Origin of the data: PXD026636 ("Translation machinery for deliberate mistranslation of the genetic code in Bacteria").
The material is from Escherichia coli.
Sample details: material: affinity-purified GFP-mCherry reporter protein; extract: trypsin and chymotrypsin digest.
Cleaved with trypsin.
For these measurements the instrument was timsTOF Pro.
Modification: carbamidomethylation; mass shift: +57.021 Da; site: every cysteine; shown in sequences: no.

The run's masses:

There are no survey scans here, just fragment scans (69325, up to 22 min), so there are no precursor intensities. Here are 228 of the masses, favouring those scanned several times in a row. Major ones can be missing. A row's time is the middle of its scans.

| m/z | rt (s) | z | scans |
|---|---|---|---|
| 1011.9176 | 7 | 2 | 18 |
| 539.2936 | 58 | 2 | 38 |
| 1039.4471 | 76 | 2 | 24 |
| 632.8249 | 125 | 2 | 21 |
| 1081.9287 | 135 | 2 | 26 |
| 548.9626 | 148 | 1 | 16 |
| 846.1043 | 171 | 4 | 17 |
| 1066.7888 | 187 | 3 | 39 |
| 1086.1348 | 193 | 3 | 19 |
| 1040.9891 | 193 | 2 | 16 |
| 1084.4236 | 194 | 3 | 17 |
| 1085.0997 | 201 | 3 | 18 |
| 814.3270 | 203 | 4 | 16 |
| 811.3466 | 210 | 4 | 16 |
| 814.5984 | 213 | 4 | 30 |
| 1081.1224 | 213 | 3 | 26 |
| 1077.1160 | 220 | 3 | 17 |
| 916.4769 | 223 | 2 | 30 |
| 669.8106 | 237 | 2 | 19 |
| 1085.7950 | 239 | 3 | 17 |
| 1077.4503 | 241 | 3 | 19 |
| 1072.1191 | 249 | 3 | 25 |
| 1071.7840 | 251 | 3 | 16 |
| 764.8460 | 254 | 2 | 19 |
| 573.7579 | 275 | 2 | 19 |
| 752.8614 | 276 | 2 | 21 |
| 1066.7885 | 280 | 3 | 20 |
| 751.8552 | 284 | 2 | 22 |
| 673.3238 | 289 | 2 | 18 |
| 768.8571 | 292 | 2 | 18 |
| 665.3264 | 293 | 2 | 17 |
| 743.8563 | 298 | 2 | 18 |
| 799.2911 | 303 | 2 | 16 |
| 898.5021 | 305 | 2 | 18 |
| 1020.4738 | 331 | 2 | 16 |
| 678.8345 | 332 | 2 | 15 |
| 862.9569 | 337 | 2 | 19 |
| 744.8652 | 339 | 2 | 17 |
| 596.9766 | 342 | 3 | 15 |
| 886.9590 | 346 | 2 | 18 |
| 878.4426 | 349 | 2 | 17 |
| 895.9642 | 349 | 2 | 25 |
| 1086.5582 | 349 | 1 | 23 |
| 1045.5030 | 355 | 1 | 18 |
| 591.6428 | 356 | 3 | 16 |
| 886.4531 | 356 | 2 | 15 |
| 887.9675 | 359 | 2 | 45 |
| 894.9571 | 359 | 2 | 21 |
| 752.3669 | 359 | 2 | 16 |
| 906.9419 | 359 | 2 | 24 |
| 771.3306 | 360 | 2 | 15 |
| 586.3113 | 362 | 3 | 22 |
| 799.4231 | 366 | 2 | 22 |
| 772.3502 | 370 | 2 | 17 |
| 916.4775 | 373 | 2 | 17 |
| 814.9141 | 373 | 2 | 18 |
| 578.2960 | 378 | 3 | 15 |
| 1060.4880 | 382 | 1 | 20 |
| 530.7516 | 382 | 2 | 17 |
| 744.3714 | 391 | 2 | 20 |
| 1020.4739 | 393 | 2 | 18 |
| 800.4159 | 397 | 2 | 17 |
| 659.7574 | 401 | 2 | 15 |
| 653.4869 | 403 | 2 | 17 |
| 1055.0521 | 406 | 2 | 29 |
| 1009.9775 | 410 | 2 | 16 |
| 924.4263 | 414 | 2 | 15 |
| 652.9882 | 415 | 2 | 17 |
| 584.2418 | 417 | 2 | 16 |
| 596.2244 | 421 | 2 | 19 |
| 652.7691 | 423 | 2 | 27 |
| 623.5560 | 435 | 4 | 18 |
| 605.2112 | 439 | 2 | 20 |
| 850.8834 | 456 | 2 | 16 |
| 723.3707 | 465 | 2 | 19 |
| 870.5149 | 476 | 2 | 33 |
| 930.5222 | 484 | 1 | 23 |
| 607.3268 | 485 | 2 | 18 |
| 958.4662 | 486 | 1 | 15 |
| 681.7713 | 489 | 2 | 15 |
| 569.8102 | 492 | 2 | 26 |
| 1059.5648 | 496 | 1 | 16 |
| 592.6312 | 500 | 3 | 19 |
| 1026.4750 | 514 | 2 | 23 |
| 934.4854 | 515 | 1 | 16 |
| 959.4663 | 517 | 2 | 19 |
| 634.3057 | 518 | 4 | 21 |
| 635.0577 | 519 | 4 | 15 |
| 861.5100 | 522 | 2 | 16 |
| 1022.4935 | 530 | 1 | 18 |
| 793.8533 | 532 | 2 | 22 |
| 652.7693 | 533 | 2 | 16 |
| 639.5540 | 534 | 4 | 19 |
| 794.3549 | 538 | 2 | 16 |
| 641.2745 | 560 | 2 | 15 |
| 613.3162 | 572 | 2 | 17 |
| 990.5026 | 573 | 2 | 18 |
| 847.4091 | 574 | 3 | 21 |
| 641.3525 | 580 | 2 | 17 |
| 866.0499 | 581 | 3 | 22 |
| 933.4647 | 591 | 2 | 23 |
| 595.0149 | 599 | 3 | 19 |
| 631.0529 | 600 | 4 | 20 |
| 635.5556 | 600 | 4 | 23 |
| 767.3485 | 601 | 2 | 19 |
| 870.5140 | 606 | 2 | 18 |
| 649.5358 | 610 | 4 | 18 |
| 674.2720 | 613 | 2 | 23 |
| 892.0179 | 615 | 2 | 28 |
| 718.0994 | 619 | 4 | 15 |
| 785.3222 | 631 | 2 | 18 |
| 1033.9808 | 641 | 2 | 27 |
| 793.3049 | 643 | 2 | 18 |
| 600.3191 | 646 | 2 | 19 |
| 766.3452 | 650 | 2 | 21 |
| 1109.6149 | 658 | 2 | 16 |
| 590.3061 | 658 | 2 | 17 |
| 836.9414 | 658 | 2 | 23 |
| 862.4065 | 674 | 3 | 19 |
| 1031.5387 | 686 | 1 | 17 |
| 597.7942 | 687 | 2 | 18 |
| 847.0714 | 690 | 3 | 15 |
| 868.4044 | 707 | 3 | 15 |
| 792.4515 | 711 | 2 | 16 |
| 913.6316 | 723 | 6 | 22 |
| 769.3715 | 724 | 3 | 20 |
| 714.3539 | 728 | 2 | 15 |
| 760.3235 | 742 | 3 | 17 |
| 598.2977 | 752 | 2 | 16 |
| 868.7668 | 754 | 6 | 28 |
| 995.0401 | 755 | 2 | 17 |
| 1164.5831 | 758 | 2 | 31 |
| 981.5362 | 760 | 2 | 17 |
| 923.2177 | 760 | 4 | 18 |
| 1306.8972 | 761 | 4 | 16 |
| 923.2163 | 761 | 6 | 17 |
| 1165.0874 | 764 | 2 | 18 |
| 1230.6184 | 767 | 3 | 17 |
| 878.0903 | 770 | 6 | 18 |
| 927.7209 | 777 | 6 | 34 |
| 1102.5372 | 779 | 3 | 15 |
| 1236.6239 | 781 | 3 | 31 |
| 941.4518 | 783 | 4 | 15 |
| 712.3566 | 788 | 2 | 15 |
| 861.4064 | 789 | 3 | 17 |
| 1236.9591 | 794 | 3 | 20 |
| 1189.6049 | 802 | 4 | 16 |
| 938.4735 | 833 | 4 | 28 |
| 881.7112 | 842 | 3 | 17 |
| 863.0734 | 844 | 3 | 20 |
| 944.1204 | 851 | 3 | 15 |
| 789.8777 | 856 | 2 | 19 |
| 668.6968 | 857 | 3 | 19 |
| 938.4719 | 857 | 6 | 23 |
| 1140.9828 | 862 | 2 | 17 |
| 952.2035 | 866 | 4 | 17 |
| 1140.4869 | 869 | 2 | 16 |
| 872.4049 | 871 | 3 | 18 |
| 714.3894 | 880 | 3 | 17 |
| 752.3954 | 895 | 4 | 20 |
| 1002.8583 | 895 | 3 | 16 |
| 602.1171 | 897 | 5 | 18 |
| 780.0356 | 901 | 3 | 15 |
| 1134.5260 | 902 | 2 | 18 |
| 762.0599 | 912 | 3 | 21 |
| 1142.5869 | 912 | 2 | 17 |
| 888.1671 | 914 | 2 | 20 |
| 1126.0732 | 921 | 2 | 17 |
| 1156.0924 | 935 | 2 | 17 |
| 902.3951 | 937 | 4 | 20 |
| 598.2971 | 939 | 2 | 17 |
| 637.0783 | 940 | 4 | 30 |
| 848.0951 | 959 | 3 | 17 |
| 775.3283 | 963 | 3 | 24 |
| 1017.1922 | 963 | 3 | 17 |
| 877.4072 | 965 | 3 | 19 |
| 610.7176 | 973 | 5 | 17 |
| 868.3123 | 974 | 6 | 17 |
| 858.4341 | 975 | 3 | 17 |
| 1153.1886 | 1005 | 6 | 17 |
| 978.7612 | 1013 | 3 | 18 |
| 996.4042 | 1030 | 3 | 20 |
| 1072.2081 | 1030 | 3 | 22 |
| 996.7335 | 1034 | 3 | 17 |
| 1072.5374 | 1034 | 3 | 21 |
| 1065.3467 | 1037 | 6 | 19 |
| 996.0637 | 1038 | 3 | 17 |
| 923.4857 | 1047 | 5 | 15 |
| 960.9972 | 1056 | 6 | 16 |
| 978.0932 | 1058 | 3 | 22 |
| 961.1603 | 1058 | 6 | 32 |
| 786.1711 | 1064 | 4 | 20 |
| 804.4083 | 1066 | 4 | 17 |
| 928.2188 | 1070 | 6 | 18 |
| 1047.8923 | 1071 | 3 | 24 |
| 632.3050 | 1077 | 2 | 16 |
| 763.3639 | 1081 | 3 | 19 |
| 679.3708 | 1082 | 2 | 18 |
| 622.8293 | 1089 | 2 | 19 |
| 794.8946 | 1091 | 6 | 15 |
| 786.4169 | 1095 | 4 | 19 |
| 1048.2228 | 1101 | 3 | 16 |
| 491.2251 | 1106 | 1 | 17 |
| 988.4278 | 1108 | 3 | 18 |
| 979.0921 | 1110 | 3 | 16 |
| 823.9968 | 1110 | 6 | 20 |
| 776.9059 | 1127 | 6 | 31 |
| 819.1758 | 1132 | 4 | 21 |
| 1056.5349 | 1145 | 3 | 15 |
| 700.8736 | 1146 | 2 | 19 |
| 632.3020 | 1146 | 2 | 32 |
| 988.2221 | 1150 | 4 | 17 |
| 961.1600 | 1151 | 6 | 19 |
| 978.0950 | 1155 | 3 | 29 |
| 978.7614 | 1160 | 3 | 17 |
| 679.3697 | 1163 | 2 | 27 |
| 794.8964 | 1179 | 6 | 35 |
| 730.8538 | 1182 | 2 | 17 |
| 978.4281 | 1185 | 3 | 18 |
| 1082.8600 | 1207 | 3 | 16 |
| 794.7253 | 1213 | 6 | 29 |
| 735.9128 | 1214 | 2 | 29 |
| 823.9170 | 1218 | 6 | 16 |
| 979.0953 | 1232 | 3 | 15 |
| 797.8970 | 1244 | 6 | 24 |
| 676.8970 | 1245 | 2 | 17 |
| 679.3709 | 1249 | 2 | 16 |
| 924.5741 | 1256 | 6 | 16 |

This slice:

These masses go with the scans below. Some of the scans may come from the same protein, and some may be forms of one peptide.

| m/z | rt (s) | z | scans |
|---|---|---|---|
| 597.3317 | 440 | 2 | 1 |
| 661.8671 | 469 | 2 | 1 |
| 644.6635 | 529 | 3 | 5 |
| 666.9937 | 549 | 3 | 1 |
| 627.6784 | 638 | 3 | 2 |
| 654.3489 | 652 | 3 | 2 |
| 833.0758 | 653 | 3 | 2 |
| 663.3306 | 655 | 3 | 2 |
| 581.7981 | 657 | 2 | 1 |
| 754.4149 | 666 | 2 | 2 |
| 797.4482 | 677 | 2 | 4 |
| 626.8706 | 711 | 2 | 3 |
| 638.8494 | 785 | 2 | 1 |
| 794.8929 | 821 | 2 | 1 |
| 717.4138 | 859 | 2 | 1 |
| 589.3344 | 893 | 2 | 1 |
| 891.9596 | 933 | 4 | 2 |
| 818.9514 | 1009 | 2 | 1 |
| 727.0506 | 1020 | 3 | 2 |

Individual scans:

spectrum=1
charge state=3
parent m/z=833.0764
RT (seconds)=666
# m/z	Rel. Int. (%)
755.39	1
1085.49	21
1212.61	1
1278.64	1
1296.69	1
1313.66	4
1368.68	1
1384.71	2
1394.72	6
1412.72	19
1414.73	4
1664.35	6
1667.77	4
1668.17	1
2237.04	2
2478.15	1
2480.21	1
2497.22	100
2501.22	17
Labelled peaks: 1085.49: y9 | 2237.04: y19 | 1212.61: b10 | 1313.66: b11 | 1412.72: b12 | 755.39: b13 2+ | 1394.72: b12-H2O | 2497.22: precursor
Interpretation: FIMDKHPEITTVPYDSYQNAK [very likely]

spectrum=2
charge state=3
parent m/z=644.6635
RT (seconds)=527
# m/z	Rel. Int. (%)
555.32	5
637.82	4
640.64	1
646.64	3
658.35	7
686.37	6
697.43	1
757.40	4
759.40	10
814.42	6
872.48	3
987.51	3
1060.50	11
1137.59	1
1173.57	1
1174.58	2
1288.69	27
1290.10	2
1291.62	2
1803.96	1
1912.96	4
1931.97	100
Labelled peaks: 658.35: y5 | 759.40: y6 | 872.48: y7 | 987.51: y8 | 555.32: b5 | 686.37: b6 | 757.40: b7 | 814.42: b8 | 1060.50: b10 | 1173.57: b11 | 637.82: b12 2+ | 1931.97: precursor
Interpretation: RVEAVMAGMDITPEREK [near certain]

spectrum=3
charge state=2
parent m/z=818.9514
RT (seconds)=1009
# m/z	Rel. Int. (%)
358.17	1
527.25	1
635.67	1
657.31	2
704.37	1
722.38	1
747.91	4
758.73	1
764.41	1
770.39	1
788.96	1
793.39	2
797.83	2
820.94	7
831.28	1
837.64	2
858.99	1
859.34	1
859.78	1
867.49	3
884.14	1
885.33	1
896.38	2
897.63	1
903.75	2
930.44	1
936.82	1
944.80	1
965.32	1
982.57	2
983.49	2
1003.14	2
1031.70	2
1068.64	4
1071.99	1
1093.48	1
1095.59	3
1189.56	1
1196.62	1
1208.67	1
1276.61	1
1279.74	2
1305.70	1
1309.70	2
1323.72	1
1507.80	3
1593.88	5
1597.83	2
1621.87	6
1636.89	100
Labelled peaks: 867.49: y7 | 1095.59: y9 | 1208.67: y10 | 1279.74: y11 | 747.91: y13 2+ | 358.17: b3 | 657.31: b6 | 770.39: b7
Interpretation: [Carbamyl]-VSQALDILTYTNKK [toss-up]

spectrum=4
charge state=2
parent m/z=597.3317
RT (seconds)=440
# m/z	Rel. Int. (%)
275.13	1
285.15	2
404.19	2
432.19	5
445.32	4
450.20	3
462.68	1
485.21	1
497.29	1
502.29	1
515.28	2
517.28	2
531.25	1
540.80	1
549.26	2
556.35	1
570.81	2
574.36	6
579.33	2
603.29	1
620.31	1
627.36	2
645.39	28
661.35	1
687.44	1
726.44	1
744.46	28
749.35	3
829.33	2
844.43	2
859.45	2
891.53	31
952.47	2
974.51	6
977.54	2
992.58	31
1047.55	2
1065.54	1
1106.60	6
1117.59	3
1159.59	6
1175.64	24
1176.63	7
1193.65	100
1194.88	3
Labelled peaks: 445.32: y4 | 574.36: y5 | 645.39: y6 | 744.46: y7 | 891.53: y8 | 992.58: y9 | 450.20: b4 | 549.26: b5 | 620.31: b6 | 749.35: b7 | 1047.55: b10 | 556.35: y5-H2O | 726.44: y7-H2O | 432.19: b4-H2O | 531.25: b5-H2O | 844.43: b8-H2O | 515.28: b10-H2O 2+ | 1193.65: precursor
Interpretation: SNTFVAELKGK [near certain]

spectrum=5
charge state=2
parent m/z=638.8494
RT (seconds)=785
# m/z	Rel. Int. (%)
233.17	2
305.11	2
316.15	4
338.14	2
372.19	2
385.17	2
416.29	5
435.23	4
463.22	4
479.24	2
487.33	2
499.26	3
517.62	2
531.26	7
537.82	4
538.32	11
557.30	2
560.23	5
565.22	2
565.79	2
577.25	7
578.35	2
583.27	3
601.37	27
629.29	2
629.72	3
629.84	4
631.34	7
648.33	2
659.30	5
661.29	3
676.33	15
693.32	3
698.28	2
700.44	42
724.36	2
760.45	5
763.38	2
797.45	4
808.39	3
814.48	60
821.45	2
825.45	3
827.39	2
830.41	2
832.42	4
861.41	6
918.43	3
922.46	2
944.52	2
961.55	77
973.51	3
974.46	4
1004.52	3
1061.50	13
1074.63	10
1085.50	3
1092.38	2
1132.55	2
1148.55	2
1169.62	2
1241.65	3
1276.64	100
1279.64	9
Labelled peaks: 416.29: y4 | 487.33: y5 | 601.37: y6 | 700.44: y7 | 814.48: y8 | 961.55: y9 | 1074.63: y10 | 537.82: y10 2+ | 316.15: b3 | 463.22: b4 | 577.25: b5 | 676.33: b6 | 861.41: b8 | 918.43: b9 | 797.45: y8-NH3 | 944.52: y9-NH3 | 560.23: b5-NH3 | 659.30: b6-NH3 | 435.23: a4 | 648.33: a6 | 629.84: precursor-H2O 2+
Interpretation: SDLFNVNAGIVK [near certain]

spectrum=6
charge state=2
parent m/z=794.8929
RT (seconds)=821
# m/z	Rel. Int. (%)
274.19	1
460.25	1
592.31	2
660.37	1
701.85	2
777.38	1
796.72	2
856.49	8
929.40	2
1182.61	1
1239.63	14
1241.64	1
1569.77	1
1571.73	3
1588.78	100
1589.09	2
Labelled peaks: 274.19: y2 | 460.25: y4 | 660.37: y6 | 856.49: y8 | 1182.61: y11 | 1239.63: y12 | 701.85: y13 2+ | 1588.78: precursor
Interpretation: WYGPNDPVSLADVR [near certain]

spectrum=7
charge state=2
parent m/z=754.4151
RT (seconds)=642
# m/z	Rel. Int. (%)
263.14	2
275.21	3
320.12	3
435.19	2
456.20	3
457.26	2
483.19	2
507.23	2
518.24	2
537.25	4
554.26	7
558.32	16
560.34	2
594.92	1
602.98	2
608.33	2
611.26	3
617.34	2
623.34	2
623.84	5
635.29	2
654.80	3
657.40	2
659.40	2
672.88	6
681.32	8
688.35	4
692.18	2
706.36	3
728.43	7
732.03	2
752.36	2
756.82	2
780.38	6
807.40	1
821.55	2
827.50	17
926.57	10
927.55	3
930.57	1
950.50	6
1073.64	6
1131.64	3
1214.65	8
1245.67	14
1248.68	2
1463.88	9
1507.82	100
Labelled peaks: 275.21: y2 | 558.32: y5 | 657.40: y6 | 728.43: y7 | 827.50: y8 | 926.57: y9 | 1073.64: y10 | 1245.67: y12 | 623.34: y12 2+ | 672.88: y13 2+ | 263.14: b2 | 435.19: b4 | 681.32: b6 | 950.50: b9 | 1507.82: precursor
Interpretation: YVDGFVVAVPADKK [near certain]

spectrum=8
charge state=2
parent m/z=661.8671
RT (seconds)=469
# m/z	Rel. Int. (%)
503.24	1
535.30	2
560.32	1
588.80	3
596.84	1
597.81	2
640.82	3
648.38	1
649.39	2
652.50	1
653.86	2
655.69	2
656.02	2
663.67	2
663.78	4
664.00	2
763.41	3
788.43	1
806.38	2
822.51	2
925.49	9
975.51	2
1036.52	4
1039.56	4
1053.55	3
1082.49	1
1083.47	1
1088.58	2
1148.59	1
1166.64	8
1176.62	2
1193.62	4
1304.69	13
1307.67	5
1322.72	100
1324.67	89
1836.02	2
Labelled peaks: 560.32: y4 | 788.43: y6 | 925.49: y7 | 1053.55: y8 | 1166.64: y9 | 535.30: b5 | 648.38: b6 | 763.41: b7 | 1039.56: b9 | 1176.62: b10 | 588.80: b10 2+ | 1036.52: y8-NH3 | 1322.72: precursor
Interpretation: GVIQHLDYLHK [very likely]

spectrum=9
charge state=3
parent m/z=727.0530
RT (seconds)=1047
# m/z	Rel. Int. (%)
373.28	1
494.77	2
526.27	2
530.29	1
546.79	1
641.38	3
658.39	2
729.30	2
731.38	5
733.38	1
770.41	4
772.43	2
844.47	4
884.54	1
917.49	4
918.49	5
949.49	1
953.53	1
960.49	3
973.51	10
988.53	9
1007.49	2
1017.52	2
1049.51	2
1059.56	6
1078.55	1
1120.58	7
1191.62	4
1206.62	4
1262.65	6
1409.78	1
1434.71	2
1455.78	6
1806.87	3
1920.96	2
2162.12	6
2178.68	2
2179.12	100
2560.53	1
Labelled peaks: 373.28: y3 | 641.38: y5 | 770.41: y6 | 917.49: y7 | 988.53: y8 | 494.77: y8 2+ | 1059.56: y9 | 530.29: y9 2+ | 1206.62: y10 | 731.38: b6 | 844.47: b7 | 973.51: b8 | 1120.58: b9 | 1191.62: b10 | 1262.65: b11 | 1806.87: b15 | 960.49: b16 2+ | 2179.12: precursor
Interpretation: ALRFDQIEFAAFEMHILK [near certain]

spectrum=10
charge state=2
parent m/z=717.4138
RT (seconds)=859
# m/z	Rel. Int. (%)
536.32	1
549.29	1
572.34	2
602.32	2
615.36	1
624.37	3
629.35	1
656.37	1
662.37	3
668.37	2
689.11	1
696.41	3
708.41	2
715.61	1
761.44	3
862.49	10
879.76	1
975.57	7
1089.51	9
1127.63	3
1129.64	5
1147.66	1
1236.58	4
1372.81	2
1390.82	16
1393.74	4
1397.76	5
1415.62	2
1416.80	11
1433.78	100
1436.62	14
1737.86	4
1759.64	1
Labelled peaks: 549.29: y5 | 662.37: y6 | 761.44: y7 | 862.49: y8 | 975.57: y9 | 624.37: y11 2+ | 572.34: b5 | 1129.64: y10-NH3 | 615.36: y11-H2O 2+ | 656.37: b6-NH3 | 708.41: precursor-H2O 2+
Interpretation: VSTK[Carbamyl]LTVLDSLSK [likely]; or [Carbamyl]-VSTKLTVLDSLSK [long shot]
The peaks do not settle the modification site.

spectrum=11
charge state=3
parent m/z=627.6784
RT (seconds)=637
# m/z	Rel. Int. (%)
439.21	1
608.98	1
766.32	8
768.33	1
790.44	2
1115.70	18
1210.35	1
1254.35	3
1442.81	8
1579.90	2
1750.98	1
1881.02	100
Labelled peaks: 1115.70: y10 | 1442.81: y13 | 1579.90: y14 | 790.44: y14 2+ | 439.21: b4 | 766.32: b7 | 1881.02: precursor
Interpretation: MAVHPDDPPRPILGLPR [toss-up]

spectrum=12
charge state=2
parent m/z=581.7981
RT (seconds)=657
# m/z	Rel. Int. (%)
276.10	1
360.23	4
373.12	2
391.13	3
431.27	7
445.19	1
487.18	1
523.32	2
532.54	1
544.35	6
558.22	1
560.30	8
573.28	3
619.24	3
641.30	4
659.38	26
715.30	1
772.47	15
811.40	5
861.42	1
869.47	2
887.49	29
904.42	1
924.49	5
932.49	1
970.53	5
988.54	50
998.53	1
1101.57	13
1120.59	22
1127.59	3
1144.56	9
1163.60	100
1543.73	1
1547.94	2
Labelled peaks: 360.23: y3 | 431.27: y4 | 544.35: y5 | 659.38: y6 | 772.47: y7 | 887.49: y8 | 988.54: y9 | 276.10: b2 | 391.13: b3 | 619.24: b5 | 970.53: y9-H2O | 373.12: b3-H2O | 573.28: precursor-NH3 2+ | 445.19: int. TDLD
Interpretation: [Carbamyl]-MTDLDLAGKR [likely]

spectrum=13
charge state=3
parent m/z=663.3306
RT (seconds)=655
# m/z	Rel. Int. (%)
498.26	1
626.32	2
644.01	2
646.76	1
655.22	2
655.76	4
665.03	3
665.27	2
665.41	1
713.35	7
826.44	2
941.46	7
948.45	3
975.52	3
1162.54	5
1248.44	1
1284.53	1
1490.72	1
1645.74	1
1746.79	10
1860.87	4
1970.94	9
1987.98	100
Labelled peaks: 498.26: b4 | 626.32: b5 | 826.44: b7 | 941.46: b8
Interpretation: QLQQQLSDNQSDIDSLR [likely]

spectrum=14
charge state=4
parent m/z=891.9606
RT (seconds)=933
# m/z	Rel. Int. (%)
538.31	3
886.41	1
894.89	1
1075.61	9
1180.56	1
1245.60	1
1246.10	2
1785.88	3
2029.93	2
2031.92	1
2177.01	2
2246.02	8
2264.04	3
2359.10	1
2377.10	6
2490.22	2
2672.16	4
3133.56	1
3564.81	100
Labelled peaks: 1075.61: y9 | 538.31: y9 2+ | 886.41: b16 2+ | 2029.93: b18 | 2177.01: b19 | 2264.04: b20 | 2377.10: b21 | 2490.22: b22 | 1245.60: b22 2+ | 2246.02: b20-H2O | 2359.10: b21-H2O | 1180.56: b21-NH3 2+ | 3564.81: precursor | 1246.10: b22 2+ 13C
Interpretation: VMVTSHLGRPTEGEYNEEFSLLPVVNYLKDK [toss-up]

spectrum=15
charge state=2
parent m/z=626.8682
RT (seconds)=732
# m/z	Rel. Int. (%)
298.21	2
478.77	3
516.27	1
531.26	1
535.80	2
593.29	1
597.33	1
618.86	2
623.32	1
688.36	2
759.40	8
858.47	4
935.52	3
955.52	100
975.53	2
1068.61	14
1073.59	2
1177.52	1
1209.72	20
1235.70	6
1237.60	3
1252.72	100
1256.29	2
Labelled peaks: 688.36: y6 | 759.40: y7 | 858.47: y8 | 955.52: y9 | 1068.61: y10 | 298.21: b3 | 1252.72: precursor
Interpretation: AIIPVAEEVGVR [very likely]

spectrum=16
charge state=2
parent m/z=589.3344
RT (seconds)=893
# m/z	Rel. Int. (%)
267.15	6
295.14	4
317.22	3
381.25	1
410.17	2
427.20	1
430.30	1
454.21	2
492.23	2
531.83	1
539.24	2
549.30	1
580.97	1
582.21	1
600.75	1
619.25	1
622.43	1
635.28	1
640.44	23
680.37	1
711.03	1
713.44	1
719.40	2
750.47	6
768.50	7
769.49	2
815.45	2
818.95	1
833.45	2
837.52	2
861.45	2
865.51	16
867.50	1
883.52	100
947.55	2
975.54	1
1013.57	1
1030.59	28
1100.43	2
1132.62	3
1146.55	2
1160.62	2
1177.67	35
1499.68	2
Labelled peaks: 317.22: y3 | 430.30: y4 | 640.44: y6 | 768.50: y7 | 883.52: y8 | 1030.59: y9 | 295.14: b2 | 410.17: b3 | 635.28: b5 | 861.45: b7 | 865.51: y8-H2O | 1013.57: y9-NH3 | 267.15: a2 | 1177.67: precursor
Interpretation: FFS[Formyl]QPLLLGK [very likely]

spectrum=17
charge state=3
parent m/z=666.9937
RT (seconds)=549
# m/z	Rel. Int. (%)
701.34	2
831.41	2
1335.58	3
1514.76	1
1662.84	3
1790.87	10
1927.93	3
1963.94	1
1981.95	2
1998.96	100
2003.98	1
Labelled peaks: 701.34: y11 2+ | 1514.76: y12 | 831.41: y13 2+ | 1790.87: y14 | 1927.93: y15 | 1998.96: precursor
Interpretation: AHEFLHEMNRDVFTPR [very likely]

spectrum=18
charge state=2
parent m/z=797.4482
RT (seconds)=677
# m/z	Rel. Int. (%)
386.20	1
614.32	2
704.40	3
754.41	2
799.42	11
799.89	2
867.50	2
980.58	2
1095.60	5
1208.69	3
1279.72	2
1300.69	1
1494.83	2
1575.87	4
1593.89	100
Labelled peaks: 754.41: y6 | 867.50: y7 | 980.58: y8 | 1095.60: y9 | 1208.69: y10 | 1279.72: y11 | 704.40: y12 2+ | 1494.83: y13 | 386.20: b4 | 614.32: b6 | 1593.89: precursor
Interpretation: VSQALDILTYTNKK [near certain]

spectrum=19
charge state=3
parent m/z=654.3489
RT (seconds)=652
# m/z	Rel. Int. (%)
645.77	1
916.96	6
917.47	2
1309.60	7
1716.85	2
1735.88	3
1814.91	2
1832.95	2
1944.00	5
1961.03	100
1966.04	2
Labelled peaks: 1735.88: y16 | 1832.95: y17 | 916.96: y17 2+ | 1814.91: b17 | 1961.03: precursor
Interpretation: KPGMDRSDLFNVNAGIVK [toss-up]

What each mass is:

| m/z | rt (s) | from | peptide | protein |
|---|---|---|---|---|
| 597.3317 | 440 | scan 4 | SNTFVAELKGK | mdh |
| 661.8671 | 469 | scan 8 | GVIQHLDYLHK | treC |
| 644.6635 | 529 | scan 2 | RVEAVMAGMDITPEREK | artI |
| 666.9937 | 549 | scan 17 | AHEFLHEMNRDVFTPR | treC |
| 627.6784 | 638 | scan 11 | MAVHPDDPPRPILGLPR (uncertain) | uxuA, if the peptide is right |
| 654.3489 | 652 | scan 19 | KPGMDRSDLFNVNAGIVK (uncertain) | mdh, if the peptide is right |
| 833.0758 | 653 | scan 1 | FIMDKHPEITTVPYDSYQNAK | artI |
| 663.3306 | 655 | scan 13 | QLQQQLSDNQSDIDSLR (uncertain) | cpoB, if the peptide is right |
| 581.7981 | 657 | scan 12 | [Carbamyl]-MTDLDLAGKR (uncertain) | pgk, if the peptide is right |
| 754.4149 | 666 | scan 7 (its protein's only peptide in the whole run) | YVDGFVVAVPADKK | ybaA (rests on one peptide) |
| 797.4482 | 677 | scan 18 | VSQALDILTYTNKK | rplV |
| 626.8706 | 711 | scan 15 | AIIPVAEEVGVR | uxuA |
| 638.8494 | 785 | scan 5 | SDLFNVNAGIVK | mdh |
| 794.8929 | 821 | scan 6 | WYGPNDPVSLADVR | uxuA |
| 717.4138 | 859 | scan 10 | VSTK[Carbamyl]LTVLDSLSK (site uncertain) | pgk |
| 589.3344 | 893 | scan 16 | FFS[Formyl]QPLLLGK | mdh |
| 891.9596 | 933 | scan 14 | VMVTSHLGRPTEGEYNEEFSLLPVVNYLKDK (uncertain) | pgk, if the peptide is right |
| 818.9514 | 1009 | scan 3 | [Carbamyl]-VSQALDILTYTNKK (only a guess) | rplV, if the peptide is right |
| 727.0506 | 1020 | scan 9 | ALRFDQIEFAAFEMHILK | uxuA |

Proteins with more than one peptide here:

- Scans 1 and 2: 2 peptides of Putative ABC transporter arginine-binding protein 2 (artI, P30859). These scans cover residues 80-96 and 140-160 of its 243 residues.
- Scans 4, 5 and 16: 3 peptides of Malate dehydrogenase (mdh, P61891). These scans cover residues 88-99, 154-164 and 263-272 of its 312 residues. Scan 19 may belong here too.
- Scans 6, 9 and 15: 3 peptides of Mannonate dehydratase (uxuA, Q8XEG9). These scans cover residues 7-20, 125-142 and 218-229 of its 394 residues. Scan 11 may belong here too.
- Scans 8 and 17: 2 peptides of Trehalose-6-phosphate hydrolase (treC, P28904). These scans cover residues 34-44 and 229-244 of its 551 residues.